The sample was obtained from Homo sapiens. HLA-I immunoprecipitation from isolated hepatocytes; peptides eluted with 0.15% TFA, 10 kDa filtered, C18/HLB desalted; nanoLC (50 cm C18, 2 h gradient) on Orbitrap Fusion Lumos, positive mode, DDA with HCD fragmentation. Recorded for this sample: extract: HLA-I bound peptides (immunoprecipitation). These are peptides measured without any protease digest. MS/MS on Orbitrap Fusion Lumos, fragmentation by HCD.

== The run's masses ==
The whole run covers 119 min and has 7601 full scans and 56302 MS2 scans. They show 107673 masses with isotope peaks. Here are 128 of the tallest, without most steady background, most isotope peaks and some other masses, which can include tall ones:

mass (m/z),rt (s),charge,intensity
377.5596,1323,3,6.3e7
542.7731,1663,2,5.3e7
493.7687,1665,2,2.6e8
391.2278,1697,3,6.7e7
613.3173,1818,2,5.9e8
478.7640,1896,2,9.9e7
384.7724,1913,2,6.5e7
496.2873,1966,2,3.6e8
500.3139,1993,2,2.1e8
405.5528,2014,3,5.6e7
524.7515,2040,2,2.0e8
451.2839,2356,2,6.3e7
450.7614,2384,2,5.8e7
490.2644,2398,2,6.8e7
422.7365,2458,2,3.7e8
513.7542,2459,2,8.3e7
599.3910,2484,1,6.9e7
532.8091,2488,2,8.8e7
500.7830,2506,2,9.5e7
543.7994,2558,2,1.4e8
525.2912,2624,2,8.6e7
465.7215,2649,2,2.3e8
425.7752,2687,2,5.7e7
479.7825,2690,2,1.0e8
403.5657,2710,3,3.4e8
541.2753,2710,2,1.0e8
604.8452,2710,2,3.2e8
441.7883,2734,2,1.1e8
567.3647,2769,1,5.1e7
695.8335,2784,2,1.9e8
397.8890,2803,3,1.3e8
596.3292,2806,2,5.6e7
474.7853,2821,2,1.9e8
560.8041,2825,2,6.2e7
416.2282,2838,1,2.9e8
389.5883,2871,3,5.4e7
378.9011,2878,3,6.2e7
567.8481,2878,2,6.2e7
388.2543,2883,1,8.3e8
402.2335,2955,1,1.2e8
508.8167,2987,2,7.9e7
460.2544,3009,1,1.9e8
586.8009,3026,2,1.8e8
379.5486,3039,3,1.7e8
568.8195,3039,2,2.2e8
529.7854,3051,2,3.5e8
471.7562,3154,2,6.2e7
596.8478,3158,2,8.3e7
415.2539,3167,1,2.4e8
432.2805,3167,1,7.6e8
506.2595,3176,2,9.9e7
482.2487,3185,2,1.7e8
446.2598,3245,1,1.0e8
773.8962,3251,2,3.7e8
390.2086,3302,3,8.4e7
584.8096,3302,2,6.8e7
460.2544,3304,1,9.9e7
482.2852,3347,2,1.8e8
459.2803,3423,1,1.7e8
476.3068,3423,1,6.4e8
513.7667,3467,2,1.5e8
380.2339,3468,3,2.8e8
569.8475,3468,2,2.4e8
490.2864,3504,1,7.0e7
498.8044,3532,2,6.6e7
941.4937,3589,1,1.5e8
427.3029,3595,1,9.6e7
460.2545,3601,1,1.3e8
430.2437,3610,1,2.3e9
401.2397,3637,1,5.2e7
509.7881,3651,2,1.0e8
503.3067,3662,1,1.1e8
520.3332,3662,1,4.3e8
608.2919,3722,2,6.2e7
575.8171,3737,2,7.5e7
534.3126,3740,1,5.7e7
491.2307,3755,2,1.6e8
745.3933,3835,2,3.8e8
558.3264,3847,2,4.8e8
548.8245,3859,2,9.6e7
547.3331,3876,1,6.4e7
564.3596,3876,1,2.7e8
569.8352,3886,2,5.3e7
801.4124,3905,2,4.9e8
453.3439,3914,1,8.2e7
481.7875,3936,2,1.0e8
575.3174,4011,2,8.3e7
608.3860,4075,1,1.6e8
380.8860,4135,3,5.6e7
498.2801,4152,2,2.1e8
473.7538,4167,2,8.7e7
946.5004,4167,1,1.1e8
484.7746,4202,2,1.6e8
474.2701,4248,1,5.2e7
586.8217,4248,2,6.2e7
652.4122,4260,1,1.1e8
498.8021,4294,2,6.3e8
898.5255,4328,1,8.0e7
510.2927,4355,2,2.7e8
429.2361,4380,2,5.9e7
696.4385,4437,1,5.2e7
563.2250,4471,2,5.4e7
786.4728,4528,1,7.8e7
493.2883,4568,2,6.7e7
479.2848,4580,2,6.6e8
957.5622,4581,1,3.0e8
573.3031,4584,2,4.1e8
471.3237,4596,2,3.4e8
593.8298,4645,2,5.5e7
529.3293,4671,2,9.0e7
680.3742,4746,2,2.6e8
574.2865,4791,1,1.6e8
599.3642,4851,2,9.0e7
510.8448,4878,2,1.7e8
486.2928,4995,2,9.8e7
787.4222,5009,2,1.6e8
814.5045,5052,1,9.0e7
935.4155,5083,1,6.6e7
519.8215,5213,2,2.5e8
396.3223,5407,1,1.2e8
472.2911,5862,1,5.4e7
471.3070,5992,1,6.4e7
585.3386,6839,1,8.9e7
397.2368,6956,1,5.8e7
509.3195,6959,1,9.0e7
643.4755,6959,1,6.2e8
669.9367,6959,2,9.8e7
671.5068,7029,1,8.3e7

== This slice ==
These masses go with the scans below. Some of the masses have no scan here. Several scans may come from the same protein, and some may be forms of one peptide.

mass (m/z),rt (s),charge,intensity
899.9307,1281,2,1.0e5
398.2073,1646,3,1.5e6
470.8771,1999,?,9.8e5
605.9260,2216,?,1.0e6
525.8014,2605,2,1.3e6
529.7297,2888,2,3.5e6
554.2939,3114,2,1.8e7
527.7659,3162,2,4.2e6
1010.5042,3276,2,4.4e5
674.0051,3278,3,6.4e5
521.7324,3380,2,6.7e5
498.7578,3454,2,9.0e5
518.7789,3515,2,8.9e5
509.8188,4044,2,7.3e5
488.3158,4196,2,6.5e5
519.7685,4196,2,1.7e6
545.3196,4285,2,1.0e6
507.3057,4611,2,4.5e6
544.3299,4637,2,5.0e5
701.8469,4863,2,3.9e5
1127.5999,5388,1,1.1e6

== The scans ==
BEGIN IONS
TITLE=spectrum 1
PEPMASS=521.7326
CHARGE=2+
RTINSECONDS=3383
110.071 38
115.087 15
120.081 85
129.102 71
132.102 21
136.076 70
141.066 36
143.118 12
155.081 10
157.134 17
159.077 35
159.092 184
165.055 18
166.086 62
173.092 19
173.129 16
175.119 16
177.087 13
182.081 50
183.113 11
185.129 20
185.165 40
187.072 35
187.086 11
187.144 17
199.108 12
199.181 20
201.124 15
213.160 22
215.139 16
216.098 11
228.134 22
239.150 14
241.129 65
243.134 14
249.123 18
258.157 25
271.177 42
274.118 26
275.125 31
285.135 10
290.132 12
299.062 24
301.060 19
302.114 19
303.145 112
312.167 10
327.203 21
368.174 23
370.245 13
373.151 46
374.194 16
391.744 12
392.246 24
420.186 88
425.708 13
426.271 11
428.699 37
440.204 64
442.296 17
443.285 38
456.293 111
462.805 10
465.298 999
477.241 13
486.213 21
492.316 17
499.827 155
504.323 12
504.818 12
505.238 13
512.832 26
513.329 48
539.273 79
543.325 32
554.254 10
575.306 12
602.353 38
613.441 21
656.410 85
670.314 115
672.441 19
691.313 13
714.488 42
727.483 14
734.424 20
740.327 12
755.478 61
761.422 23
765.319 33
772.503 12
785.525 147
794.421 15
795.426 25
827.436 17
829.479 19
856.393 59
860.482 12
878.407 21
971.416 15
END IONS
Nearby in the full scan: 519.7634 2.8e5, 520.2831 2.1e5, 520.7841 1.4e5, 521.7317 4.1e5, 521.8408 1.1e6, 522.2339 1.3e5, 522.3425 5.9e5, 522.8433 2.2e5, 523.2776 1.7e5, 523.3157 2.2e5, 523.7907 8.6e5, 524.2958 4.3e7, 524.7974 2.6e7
Assigned peaks: y1 +F (166.086); y2 +H (303.145); y3 +H (440.204); y4 +V (539.273); y5 +M (670.314); y6 +W (856.393); y6^2+ (428.699); y7 +D (971.416); y7^2+ (486.213); b2 +AD (187.072); b3 +W (373.151); y2-H2O (285.135); a2 (159.077); internal MVH (368.174); internal VHH (374.194); internal MVHH (505.238); internal WMVH (554.254); Imm-H (110.071); Imm-F (120.081); Imm-W (159.092)
Best hit: ADWMVHHF
ID confidence: firm, 99%
From: Solute carrier family 41 member 2 (SLC41A2, Q96JW4)
Likely also present: TRATILVRL/2 at m/z 521.84, with y1 (132.102); b2 (258.157); b5 (543.325); y5 (613.441); b6 (656.410); y6 (714.488); b7 (755.478); y7 (785.525)

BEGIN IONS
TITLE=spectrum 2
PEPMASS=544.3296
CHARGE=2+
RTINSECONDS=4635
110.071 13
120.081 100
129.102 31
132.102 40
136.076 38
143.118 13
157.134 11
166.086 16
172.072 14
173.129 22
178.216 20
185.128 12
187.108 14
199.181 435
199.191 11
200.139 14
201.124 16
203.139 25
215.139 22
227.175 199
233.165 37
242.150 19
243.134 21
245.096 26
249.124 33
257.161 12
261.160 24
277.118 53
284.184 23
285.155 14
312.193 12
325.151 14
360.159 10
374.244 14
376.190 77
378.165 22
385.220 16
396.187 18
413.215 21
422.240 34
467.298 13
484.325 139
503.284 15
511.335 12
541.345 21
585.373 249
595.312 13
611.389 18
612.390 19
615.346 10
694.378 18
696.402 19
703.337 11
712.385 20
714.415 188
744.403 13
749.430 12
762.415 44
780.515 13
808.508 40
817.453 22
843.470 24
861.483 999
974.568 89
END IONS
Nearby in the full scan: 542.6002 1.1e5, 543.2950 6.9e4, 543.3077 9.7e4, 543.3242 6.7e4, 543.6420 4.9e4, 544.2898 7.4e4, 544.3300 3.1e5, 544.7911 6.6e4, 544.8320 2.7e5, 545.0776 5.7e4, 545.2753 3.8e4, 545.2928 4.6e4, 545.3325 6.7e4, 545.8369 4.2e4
Assigned peaks: -
Best hit: no reliable match

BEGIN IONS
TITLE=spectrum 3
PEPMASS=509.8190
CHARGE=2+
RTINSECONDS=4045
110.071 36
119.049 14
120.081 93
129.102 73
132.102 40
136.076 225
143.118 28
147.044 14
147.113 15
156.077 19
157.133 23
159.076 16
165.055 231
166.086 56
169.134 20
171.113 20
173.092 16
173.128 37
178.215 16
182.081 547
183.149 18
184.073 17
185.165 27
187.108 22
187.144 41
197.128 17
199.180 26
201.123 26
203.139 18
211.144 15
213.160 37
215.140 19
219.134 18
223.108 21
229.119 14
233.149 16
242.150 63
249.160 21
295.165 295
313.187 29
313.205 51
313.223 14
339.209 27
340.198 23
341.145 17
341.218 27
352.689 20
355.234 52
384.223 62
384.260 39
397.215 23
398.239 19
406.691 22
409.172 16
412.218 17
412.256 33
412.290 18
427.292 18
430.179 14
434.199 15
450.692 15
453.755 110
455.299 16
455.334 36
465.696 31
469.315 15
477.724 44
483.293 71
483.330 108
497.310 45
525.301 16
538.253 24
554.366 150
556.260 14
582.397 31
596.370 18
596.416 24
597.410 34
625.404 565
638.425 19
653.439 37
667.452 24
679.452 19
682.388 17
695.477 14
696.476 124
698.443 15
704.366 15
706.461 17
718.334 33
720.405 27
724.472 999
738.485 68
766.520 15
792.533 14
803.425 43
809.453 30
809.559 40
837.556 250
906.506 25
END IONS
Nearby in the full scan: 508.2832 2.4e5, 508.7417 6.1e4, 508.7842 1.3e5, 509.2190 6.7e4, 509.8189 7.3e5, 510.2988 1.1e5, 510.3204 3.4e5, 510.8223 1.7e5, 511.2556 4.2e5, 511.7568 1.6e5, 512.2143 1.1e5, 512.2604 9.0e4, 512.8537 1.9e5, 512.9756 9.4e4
Assigned peaks: y1 +Y (182.081); y2 +L (295.165); b3 +KLA (313.223); b4 +A (384.260); b5 +V (483.330); b6 +A (554.366); b7 +A (625.404); b7^2+ (313.205); b8 +V (724.472); b9 +L (837.556); b8-H2O (706.461); a5 (455.334); a7 (597.410); a8 (696.476); a9 (809.559); internal AV-CO (143.118); internal AV (171.113); internal VL-CO (185.165); internal VL (213.160); internal AAV (242.150); internal AAVA (313.187); internal VAAV (341.218); internal LAAV (355.234); Imm-Y (136.076)
Best hit: KLAAVAAVLY
ID confidence: firm, 99%
From: Monoacylglycerol lipase ABHD2 (ABHD2, P08910)

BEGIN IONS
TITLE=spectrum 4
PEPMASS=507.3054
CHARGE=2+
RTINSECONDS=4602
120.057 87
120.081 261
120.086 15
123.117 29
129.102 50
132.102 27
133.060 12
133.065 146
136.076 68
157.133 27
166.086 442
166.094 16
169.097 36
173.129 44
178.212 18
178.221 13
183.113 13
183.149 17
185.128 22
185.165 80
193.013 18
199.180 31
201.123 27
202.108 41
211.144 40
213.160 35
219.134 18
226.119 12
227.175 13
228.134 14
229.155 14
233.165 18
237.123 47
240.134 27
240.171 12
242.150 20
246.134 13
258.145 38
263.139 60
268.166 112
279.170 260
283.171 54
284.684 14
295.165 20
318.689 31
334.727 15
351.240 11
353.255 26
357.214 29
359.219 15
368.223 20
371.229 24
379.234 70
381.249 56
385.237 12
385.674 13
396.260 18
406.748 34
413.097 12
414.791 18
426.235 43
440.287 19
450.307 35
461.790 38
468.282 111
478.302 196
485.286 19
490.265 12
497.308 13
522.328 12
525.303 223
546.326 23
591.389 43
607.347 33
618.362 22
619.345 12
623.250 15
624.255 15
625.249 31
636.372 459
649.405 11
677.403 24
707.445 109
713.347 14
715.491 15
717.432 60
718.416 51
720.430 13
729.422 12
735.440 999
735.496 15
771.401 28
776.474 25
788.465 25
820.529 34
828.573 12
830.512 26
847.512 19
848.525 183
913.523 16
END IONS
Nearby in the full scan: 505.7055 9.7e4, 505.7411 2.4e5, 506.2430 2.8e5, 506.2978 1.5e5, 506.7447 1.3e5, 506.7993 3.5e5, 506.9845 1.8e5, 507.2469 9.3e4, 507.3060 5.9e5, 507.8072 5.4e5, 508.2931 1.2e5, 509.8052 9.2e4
Assigned peaks: y1 +F (166.086); y2 +I (279.170); y5 +PAV (546.326); b2 +KE (258.145); b4 +PL (468.282); b5^2+ +P (283.171); b6 +A (636.372); b6^2+ (318.689); b7 +V (735.440); b7^2+ (368.223); b8 +I (848.525); b2-H2O (240.134); b6-H2O (618.362); b6-NH3 (619.345); b7-H2O (717.432); b7-NH3 (718.416); b7-H2O^2+ (359.219); b8-H2O (830.512); a4 (440.287); a7 (707.445); a8 (820.529); internal PA (169.097); internal PL-CO (183.149); internal VI-CO (185.165); internal PL (211.144); internal VI (213.160); internal PAV (268.166); internal PLPA (379.234); internal LPAV (381.249); internal PLPAV (478.302); internal PLPAVI (591.389); Imm-F (120.081)
Best hit: KEPLPAVIF
ID confidence: firm, 99%
From: PTB-containing, cubilin and LRP1-interacting protein (PID1, Q7Z2X4)

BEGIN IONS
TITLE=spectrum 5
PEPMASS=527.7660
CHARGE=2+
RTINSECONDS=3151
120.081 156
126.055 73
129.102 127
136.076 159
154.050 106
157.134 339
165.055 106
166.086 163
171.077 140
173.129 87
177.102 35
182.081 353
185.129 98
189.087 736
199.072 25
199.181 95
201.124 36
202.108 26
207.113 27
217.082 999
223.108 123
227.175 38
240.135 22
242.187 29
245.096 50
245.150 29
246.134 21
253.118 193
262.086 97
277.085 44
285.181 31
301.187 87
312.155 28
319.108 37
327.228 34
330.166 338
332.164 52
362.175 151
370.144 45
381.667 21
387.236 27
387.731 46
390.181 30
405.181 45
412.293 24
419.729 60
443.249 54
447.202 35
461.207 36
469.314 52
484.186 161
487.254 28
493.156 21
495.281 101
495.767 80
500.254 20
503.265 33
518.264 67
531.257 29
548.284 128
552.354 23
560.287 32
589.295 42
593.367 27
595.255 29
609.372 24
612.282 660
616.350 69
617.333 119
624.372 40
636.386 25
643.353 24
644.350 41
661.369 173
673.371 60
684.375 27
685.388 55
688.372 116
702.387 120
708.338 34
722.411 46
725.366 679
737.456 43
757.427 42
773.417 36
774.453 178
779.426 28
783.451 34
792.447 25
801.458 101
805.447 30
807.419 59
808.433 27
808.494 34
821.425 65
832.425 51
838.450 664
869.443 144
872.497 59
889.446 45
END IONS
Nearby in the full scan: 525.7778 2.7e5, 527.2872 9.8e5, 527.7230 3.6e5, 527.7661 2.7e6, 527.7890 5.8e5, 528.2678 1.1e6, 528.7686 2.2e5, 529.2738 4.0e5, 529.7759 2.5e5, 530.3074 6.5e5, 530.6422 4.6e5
Assigned peaks: y1 +F (166.086); y2 +G (223.108); y3 +M[Oxidation] (370.144); y4 +N (484.186); y5 +K (612.282); y6 +L (725.366); y7 +L (838.450); y7^2+ (419.729); b2 +SE (217.082); b3 +L (330.166); b4 +L (443.249); b6 +KN (685.388); b7 +M[Oxidation] (832.425); b8 +G (889.446); y5-CH4SO (548.284); y5-NH3 (595.255); y6-CH4SO (661.369); y6-NH3 (708.338); y7-CH4SO (774.453); y7-NH3 (821.425); y7-CH4SO^2+ (387.731); b2-H2O (199.072); b3-H2O (312.155); a2 (189.087); p-CH4SO^2+ (495.767); internal LL-CO (199.181); internal LL (227.175); internal LK (242.187); internal NM[Oxidation] (262.086); internal NM[Oxidation]G (319.108); internal KNM[Oxidation] (390.181); internal KNM[Oxidation]G (447.202); internal LLKN (469.314); internal LKNM[Oxidation] (503.265); Imm-F (120.081)
Best hit: SELLKNM[Oxidation]GF
ID confidence: firm, 99%
From: Spatacsin (SPG11, Q96JI7)

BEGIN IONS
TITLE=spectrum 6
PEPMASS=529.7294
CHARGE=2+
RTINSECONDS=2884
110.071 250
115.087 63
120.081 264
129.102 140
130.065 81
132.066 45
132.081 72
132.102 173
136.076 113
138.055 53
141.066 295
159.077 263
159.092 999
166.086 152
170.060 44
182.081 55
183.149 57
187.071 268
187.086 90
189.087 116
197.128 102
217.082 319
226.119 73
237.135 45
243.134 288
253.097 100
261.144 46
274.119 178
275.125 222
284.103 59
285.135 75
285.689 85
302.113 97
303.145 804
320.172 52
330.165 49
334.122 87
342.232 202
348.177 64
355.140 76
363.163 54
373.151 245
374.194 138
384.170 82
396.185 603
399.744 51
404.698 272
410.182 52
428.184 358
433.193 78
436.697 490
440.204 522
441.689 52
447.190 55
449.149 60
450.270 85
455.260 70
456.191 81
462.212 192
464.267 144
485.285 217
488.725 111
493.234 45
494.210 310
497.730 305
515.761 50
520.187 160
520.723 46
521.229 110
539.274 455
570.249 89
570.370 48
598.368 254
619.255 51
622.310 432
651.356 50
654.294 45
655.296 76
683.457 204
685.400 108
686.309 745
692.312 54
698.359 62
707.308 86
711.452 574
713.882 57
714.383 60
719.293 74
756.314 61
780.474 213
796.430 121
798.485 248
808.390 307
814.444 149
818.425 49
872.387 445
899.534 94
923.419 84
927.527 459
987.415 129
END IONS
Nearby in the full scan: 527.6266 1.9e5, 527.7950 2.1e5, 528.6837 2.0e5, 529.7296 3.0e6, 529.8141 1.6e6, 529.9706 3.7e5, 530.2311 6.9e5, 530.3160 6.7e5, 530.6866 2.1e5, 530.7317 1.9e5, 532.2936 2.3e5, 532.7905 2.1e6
Relative to scan 1, this peptide measures about 15.99 Da heavier. Recurring here: that scan's b2, b3, y1, y2, y3 and y4. Shifted by that mass, divided by the ion's charge: that scan's y5 to 686.309, y6 to 872.387, y6^2+ to 436.697, y7 to 987.415, y7^2+ to 494.210.
Assigned peaks: y1 +F (166.086); y2 +H (303.145); y3 +H (440.204); y4 +V (539.274); y5 +M[Oxidation] (686.309); y6 +W (872.387); y6^2+ (436.697); y7 +D (987.415); y7^2+ (494.210); b2 +AD (187.071); b3 +W (373.151); b4 +M[Oxidation] (520.187); b5 +V (619.255); b6 +H (756.314); b7^2+ +H (447.190); y2-H2O (285.135); y5-CH4SO (622.310); y6-CH4SO (808.390); y6-CH4SO^2+ (404.698); y7-CH4SO (923.419); y7-CH4SO^2+ (462.212); b3-H2O (355.140); b4-CH4SO (456.191); b6-CH4SO (692.312); a2 (159.077); p-CH4SO^2+ (497.730); p-H2O^2+ (520.723); internal VHH (374.194); internal M[Oxidation]VH (384.170); internal WM[Oxidation]V (433.193); internal DWM[Oxidation] (449.149); internal M[Oxidation]VHH (521.229); internal WM[Oxidation]VH (570.249); Imm-H (110.071); Imm-F (120.081); Imm-W (159.092)
Best hit: ADWM[Oxidation]VHHF
ID confidence: firm, 99%
From: Solute carrier family 41 member 2 (SLC41A2, Q96JW4)

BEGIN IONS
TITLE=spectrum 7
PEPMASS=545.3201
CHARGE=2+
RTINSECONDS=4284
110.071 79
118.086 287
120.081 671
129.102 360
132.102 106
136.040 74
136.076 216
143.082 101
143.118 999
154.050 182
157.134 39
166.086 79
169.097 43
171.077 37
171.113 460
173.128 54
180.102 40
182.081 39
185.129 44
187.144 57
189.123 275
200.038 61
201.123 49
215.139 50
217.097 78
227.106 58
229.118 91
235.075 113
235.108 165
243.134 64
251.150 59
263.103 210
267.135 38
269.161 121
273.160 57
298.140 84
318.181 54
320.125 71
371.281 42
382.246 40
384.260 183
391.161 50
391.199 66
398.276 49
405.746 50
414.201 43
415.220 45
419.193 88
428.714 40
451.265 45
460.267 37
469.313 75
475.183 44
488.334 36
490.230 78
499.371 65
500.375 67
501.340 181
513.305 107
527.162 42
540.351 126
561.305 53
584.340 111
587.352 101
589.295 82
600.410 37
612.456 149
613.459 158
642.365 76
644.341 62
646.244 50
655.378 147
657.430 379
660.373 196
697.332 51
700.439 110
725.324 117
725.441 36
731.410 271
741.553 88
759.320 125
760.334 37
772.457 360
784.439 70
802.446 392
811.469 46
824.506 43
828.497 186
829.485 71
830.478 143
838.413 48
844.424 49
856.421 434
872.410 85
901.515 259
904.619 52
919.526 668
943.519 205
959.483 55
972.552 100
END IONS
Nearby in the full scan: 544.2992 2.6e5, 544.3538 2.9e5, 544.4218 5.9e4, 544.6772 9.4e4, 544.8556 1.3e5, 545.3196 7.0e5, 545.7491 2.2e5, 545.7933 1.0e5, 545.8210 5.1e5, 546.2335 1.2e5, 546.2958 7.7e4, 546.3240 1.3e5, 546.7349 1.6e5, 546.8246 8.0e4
Assigned peaks: y1 +V (118.086); y2 +A (189.123); y5 +KLA (501.340); y6 +V (600.410); y7 +G (657.430); y8 +D (772.457); y9 +F (919.526); y9^2+ (460.267); b2 +AV (171.113); b3 +F (318.181); b5 +DG (490.230); b6 +V (589.295); b8 +KL (830.478); b9 +A (901.515); b9^2+ (451.265); b10 +A (972.552); a2 (143.118); a6 (561.305); internal FDG (320.125); internal KLAA (384.260); internal GVKL (398.276); internal VFDG (419.193); Imm-F (120.081)
Best hit: AVFDGVKLAAV
ID confidence: firm, 99%
From: Monoacylglycerol lipase ABHD2 (ABHD2, P08910)

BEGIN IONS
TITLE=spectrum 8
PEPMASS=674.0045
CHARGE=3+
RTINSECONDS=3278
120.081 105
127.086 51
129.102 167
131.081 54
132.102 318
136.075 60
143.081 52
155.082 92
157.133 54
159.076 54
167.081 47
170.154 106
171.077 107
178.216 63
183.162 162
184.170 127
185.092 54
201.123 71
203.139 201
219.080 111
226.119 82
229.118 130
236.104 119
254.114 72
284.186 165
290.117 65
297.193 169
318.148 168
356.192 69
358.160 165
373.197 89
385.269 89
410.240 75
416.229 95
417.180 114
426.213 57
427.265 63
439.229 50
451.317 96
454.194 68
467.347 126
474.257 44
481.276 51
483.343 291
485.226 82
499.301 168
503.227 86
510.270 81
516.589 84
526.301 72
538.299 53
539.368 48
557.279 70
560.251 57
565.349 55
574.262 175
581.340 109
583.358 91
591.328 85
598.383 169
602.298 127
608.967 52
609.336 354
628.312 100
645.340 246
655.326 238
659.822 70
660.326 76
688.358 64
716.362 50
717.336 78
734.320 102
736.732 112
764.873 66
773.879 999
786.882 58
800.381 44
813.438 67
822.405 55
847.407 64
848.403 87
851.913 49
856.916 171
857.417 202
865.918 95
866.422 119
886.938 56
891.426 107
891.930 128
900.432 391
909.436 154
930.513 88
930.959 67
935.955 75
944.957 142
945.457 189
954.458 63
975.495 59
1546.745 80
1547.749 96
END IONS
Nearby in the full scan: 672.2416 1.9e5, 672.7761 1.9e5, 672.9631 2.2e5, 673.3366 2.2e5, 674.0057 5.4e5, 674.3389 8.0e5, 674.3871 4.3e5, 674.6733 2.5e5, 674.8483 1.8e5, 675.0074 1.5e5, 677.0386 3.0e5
Assigned peaks: y1 +L (132.102); y2 +A (203.139); y5 +PSS (474.257); b2 +ID (229.118); b3 +E (358.160); b7 (813.438); b13^2+ (716.362); b14 +D (1546.745); b14^2+ (773.879); b15^2+ +P (822.405); b16^2+ +S (865.918); b17^2+ +S (909.436); b18^2+ +A (944.957); y18-NH3^2+ (945.457); b14-H2O^2+ (764.873); b16-H2O^2+ (856.916); b16-NH3^2+ (857.417); b17-H2O^2+ (900.432); b18-H2O^2+ (935.955); a2 (201.123); Imm-Y (136.075); b16^2+ iso1 (866.422); b14 iso1 (1547.749)
Best hit: IDEVDKIGRGYQGDPSSAL
ID confidence: firm, 99%
From: Lon protease homolog, mitochondrial (LONP1, P36776)

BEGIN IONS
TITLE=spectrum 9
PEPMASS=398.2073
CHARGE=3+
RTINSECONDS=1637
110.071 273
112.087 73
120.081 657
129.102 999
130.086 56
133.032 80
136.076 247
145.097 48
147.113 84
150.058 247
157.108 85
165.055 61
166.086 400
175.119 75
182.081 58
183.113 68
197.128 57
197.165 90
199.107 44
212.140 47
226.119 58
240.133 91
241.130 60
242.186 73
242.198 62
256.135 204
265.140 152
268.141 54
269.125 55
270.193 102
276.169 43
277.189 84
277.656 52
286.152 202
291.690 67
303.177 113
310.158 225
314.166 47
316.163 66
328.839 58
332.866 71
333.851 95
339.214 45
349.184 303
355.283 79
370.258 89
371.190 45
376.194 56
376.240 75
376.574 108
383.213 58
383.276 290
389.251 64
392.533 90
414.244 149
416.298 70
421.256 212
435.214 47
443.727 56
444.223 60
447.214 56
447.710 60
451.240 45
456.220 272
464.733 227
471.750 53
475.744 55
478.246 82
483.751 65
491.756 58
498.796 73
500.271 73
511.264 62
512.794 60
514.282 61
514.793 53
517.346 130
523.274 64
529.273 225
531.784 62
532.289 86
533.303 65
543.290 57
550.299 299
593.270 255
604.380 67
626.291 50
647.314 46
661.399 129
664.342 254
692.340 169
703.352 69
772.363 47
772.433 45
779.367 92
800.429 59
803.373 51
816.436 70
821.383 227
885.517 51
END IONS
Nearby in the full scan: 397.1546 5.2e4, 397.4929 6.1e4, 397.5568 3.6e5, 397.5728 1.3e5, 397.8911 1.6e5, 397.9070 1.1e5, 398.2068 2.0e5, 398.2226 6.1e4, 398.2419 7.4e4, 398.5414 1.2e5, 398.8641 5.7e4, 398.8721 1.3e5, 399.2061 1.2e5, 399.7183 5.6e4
Assigned peaks: y1 +F (166.086); y3 +RV (421.256); y4 +E (550.299); y5 +N (664.342); y6 +D (779.367); b2 +RE (286.152); b3 +K (414.244); b4 +D (529.273); b4^2+ (265.140); b6 +NE (772.363); b7^2+ +R (464.733); y4-H2O (532.289); y5-NH3 (647.314); b2-H2O (268.141); b2-NH3 (269.125); b4-H2O (511.264); b4-H2O^2+ (256.135); b5-NH3 (626.291); b7-NH3^2+ (456.220); p-NH3^3+ (392.533); Imm-R-NH3 (112.087); Imm-F (120.081)
Best hit: REKDNERVF
ID confidence: firm, 99%
From: Complement factor I (CFI, P05156)

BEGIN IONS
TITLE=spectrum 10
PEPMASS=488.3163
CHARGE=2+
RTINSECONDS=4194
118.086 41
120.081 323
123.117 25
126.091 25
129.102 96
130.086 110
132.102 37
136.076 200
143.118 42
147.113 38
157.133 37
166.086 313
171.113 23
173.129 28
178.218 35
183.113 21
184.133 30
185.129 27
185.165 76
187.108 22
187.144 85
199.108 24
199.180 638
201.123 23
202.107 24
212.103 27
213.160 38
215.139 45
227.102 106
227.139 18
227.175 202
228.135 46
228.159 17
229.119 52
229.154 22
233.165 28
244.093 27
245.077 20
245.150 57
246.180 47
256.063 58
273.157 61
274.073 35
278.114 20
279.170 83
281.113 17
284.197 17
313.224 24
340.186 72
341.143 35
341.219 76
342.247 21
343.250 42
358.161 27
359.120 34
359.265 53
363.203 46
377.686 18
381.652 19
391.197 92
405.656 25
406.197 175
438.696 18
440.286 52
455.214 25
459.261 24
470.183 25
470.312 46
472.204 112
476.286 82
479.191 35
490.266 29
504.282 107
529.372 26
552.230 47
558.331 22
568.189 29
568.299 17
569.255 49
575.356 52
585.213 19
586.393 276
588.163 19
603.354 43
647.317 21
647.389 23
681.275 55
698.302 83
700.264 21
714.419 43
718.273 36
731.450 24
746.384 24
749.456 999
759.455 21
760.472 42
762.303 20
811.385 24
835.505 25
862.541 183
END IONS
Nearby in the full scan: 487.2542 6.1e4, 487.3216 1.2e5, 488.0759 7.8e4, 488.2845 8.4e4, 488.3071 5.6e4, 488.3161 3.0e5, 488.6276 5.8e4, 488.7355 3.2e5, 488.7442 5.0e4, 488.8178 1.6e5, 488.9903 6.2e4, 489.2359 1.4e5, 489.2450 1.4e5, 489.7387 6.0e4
Assigned peaks: y1 +K (147.113); y2 +V (246.180); y3 +L (359.265); y5 +GL (529.372); y6 +G (586.393); y7 +Y (749.456); y8 +L (862.541); b2 +LL (227.175); b5 +YGG (504.282); y1-H2O (129.102); y1-NH3 (130.086); y2-NH3 (229.154); a2 (199.180); a5 (476.286); internal GL-CO (143.118); internal GL (171.113); internal LV-CO (185.165); internal LV (213.160); internal GGL (228.135); internal YGG (278.114); internal GLL (284.197); internal GGLL (341.219); internal LYGG (391.197); Imm-Y (136.076)
Best hit: LLYGGLLVK
ID confidence: firm, 99%
From: NFX1-type zinc finger-containing protein 1 (ZNFX1, Q9P2E3)

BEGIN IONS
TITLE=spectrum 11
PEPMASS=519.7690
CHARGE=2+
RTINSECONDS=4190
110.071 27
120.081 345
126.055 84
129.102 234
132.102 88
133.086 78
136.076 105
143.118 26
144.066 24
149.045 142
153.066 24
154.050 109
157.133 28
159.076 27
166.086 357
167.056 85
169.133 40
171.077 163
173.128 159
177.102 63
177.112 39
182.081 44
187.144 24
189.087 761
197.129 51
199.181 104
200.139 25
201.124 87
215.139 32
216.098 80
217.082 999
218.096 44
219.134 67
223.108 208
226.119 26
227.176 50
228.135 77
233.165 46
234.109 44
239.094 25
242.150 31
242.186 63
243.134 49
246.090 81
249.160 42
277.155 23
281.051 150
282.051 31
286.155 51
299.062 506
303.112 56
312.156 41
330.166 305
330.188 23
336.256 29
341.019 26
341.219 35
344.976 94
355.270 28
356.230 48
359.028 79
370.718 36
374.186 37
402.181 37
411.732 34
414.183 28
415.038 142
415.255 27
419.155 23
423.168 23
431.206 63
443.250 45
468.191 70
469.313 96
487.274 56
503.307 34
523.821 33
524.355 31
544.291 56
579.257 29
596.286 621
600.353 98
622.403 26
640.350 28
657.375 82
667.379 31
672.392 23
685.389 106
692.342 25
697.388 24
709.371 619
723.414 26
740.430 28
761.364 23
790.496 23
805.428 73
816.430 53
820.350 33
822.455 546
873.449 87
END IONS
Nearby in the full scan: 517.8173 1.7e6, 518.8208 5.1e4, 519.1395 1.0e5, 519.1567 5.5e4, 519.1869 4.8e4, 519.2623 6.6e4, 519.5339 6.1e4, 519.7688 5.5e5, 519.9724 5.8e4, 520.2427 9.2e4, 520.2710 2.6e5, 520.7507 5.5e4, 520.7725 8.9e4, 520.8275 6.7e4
Relative to scan 5, the neutral mass is about 15.99 Da lighter. Recurring here: scan 5's b2, b3, b4, b6, y1 and y2. Shifted by that mass: that scan's b7 to 816.430, b8 to 873.449, y4 to 468.191, y5 to 596.286, y6 to 709.371.
Assigned peaks: y1 +F (166.086); y2 +G (223.108); y4 +NM (468.191); y5 +K (596.286); y6 +L (709.371); y7 +L (822.455); y7^2+ (411.732); b2 +SE (217.082); b3 +L (330.166); b4 +L (443.250); b6 +KN (685.389); b7 +M (816.430); b8 +G (873.449); y5-NH3 (579.257); y6-NH3 (692.342); y7-NH3 (805.428); b3-H2O (312.156); b6-H2O (667.379); a2 (189.087); a4 (415.255); internal LL-CO (199.181); internal EL-CO (215.139); internal NM-CO (218.096); internal LL (227.176); internal LK (242.186); internal EL (243.134); internal NM (246.090); internal NMG (303.112); internal LLK (355.270); internal LKN (356.230); internal KNM (374.186); internal KNMG (431.206); internal LLKN (469.313); internal LKNM (487.274); Imm-F (120.081)
Best hit: SELLKNMGF
ID confidence: firm, 99%
From: Spatacsin (SPG11, Q96JI7)

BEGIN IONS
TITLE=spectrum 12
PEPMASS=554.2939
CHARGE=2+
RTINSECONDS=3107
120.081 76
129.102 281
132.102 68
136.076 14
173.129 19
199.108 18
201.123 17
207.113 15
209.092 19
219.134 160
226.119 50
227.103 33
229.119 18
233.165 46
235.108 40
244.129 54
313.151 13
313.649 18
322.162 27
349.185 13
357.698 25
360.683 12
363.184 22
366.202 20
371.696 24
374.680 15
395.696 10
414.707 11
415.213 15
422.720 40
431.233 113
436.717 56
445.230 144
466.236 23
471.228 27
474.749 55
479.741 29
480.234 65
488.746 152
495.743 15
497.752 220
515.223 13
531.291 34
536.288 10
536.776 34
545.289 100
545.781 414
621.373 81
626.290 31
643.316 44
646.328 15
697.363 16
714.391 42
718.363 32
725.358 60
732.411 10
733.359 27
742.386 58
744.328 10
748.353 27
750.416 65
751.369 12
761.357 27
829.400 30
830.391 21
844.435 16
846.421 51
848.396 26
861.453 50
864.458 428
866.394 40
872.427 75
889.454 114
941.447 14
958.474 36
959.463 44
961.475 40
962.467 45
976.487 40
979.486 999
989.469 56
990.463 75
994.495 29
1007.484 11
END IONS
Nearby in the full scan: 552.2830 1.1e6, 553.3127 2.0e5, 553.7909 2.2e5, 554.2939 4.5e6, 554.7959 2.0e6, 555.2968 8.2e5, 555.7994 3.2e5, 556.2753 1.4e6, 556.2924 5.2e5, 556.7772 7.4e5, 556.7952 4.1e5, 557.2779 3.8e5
Assigned peaks: y1 +L (132.102); y2 +S (219.134); y3 +F (366.202); y5 +RV (621.373); y6 +E (750.416); y7 +N (864.458); y8 +D (979.486); b2 +KD (244.129); b5 +NER (643.316); b5^2+ (322.162); b6 +V (742.386); b6^2+ (371.696); b7 +F (889.454); b7^2+ (445.230); b8 +S (976.487); b8^2+ (488.746); y2-H2O (201.123); y6-H2O (732.411); y8-H2O (961.475); y8-NH3 (962.467); b2-H2O (226.119); b2-NH3 (227.103); b4-H2O^2+ (235.108); b5-NH3 (626.290); b5-NH3^2+ (313.649); b6-NH3 (725.358); b6-NH3^2+ (363.184); b7-NH3 (872.427); b7-NH3^2+ (436.717); b8-H2O (958.474); b8-NH3 (959.463); b8-H2O^2+ (479.741); b8-NH3^2+ (480.234); a6 (714.391); a7 (861.453); p-H2O^2+ (545.289); p-NH3^2+ (545.781); internal DNER (515.223); Imm-F (120.081)
Best hit: KDNERVFSL
ID confidence: firm, 99%
From: Complement factor I (CFI, P05156)

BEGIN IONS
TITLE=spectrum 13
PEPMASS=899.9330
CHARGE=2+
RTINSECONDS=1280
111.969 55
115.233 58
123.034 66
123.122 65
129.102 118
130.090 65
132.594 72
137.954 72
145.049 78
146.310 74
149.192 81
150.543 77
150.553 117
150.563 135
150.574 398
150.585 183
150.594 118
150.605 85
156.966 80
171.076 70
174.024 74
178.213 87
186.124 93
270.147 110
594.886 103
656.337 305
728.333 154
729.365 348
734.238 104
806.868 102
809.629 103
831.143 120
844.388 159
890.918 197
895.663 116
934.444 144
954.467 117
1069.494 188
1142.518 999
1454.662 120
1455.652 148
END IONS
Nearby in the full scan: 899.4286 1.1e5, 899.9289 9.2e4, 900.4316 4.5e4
Assigned peaks: -
Best hit: no peptide assigned

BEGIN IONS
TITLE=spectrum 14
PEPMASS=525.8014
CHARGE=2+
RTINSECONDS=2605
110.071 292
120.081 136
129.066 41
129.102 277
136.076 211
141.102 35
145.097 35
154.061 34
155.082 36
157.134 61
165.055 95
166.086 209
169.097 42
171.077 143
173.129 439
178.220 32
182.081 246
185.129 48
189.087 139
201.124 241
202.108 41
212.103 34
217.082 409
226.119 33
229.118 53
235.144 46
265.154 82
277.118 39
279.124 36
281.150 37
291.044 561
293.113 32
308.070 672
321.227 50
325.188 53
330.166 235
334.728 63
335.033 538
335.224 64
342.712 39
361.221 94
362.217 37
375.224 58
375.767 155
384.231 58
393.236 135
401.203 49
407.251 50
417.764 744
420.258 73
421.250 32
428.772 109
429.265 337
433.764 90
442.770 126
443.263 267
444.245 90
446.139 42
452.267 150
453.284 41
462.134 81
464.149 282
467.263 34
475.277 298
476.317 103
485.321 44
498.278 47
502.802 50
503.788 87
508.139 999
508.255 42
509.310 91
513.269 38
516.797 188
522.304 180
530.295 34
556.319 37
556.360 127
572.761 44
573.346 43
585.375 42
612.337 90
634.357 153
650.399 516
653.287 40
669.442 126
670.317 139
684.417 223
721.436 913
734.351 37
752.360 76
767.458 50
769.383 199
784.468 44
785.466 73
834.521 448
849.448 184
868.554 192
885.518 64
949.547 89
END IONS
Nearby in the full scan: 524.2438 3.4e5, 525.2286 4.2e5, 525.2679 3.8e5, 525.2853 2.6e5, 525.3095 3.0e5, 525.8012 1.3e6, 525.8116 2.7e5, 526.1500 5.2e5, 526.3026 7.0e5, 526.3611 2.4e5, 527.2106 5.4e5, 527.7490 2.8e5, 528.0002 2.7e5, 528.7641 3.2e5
Assigned peaks: y1 +F (166.086); y2 +V (265.154); y4 +RT (522.304); y5 +K (650.399); y6 +A (721.436); y6^2+ (361.221); y7 +L (834.521); y7^2+ (417.764); y8 +D (949.547); y8^2+ (475.277); b2 +TD (217.082); b3 +L (330.166); b4 +A (401.203); b8 (885.518); b8^2+ (443.263); a2 (189.087); p-H2O^2+ (516.797); internal KRTV (485.321); Imm-F (120.081)
Best hit: TDLAKRTVF
ID confidence: firm, 99%
From: E3 ubiquitin-protein ligase MYCBP2 (MYCBP2, O75592)

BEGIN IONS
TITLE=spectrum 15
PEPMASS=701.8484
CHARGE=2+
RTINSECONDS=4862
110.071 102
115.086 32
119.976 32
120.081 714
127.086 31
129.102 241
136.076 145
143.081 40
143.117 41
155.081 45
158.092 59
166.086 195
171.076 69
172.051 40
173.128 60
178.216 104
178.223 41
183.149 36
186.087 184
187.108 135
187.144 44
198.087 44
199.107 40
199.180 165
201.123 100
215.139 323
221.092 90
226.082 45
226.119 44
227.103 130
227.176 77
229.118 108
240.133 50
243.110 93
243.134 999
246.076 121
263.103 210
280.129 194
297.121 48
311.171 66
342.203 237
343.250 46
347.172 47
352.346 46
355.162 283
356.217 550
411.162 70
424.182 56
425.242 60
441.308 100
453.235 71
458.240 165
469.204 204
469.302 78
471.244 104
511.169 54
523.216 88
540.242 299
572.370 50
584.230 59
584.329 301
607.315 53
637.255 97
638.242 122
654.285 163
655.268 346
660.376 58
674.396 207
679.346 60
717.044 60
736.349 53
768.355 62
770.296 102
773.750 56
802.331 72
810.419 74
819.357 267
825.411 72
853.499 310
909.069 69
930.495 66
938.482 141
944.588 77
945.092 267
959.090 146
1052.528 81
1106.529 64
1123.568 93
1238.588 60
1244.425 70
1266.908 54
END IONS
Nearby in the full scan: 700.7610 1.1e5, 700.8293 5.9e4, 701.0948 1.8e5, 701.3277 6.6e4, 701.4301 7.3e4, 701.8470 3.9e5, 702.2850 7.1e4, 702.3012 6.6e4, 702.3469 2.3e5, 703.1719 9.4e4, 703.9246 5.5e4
Assigned peaks: y1 +F (166.086); y2 +N (280.129); y7 (819.357); b2 +LE (243.134); b3 +L (356.217); b4 +L (469.302); b5 +D (584.329); b7 +PE (810.419); b8 +Q (938.482); b9 +N (1052.528); b10 +A (1123.568); y2-NH3 (263.103); y7-NH3 (802.331); b10-NH3 (1106.529); a2 (215.139); a4 (441.308); internal LLD (342.203); internal PEQ (355.162); internal PEQN (469.204); internal ELLD (471.244); internal PEQNA (540.242); internal PEQNAN (654.285); Imm-F (120.081)
Best hit: LELLDPEQNANF
ID confidence: firm, 99%
From: Lon protease homolog, mitochondrial (LONP1, P36776)

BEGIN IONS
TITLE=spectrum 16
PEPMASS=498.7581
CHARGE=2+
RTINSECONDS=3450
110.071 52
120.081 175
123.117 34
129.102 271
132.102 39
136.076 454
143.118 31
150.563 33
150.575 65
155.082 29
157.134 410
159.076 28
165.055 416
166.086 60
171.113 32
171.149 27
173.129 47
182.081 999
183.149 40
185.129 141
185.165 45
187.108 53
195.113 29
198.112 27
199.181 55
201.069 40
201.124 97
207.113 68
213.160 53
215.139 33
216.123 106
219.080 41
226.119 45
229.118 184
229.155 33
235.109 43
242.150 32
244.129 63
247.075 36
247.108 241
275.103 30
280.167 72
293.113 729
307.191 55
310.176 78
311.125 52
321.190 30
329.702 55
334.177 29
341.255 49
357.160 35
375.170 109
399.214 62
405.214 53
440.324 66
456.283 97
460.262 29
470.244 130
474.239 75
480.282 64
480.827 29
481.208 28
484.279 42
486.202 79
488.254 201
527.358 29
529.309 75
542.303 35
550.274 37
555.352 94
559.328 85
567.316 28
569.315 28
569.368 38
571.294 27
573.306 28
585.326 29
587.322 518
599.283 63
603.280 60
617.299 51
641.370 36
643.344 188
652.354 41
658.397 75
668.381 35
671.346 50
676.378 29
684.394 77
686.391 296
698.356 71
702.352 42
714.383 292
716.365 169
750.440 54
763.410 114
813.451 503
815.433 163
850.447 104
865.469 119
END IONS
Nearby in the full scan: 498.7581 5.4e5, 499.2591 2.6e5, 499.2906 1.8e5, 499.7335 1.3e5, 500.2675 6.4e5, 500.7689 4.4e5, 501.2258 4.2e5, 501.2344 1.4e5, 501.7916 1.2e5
Assigned peaks: y1 +Y (182.081); y2 +E (311.125); y6 (750.440); y7 +D (865.469); b2 +MD (247.075); b3 +K (375.170); b4 +L (488.254); b5 +V (587.322); b6 +V (686.391); b7 +E (815.433); y2-H2O (293.113); b3-H2O (357.160); b4-H2O (470.244); b5-H2O (569.315); b6-H2O (668.381); b7-H2O^2+ (399.214); a2 (219.080); a4 (460.262); a5 (559.328); a6 (658.397); internal KLV (341.255); internal KLVV (440.324); internal DKLV (456.283); Imm-Y (136.076)
Best hit: MDKLVVEY
ID confidence: firm, 99%
From: Monoacylglycerol lipase ABHD2 (ABHD2, P08910)

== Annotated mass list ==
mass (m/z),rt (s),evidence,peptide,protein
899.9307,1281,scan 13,unlabelled,-
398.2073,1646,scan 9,REKDNERVF,CFI
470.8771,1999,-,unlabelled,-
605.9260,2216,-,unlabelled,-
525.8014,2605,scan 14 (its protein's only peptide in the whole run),TDLAKRTVF,MYCBP2 (rests on one peptide)
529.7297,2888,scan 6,ADWM[Oxidation]VHHF,SLC41A2
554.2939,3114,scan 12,KDNERVFSL,CFI
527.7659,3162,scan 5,SELLKNM[Oxidation]GF,SPG11
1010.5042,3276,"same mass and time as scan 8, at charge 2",IDEVDKIGRGYQGDPSSAL,LONP1
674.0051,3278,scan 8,IDEVDKIGRGYQGDPSSAL,LONP1
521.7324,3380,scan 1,ADWMVHHF,SLC41A2
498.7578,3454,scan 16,MDKLVVEY,ABHD2
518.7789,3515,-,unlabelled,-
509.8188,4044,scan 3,KLAAVAAVLY,ABHD2
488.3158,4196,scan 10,LLYGGLLVK,ZNFX1
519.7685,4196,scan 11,SELLKNMGF,SPG11
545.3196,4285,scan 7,AVFDGVKLAAV,ABHD2
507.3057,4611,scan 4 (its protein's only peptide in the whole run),KEPLPAVIF,PID1 (rests on one peptide)
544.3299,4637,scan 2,unlabelled,-
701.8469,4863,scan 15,LELLDPEQNANF,LONP1
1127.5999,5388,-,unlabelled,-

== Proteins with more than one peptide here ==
- Scans 3, 7 and 16: 3 peptides of Monoacylglycerol lipase ABHD2 (ABHD2, P08910). These scans cover residues 12-27 and 393-400 of its 425 residues.
- Scans 8 and 15: 2 peptides of Lon protease homolog, mitochondrial (LONP1, P36776). These scans cover residues 589-619 of its 959 residues.
- Scans 9 and 12: 2 peptides of Complement factor I (CFI, P05156). These scans cover residues 474-484 of its 583 residues.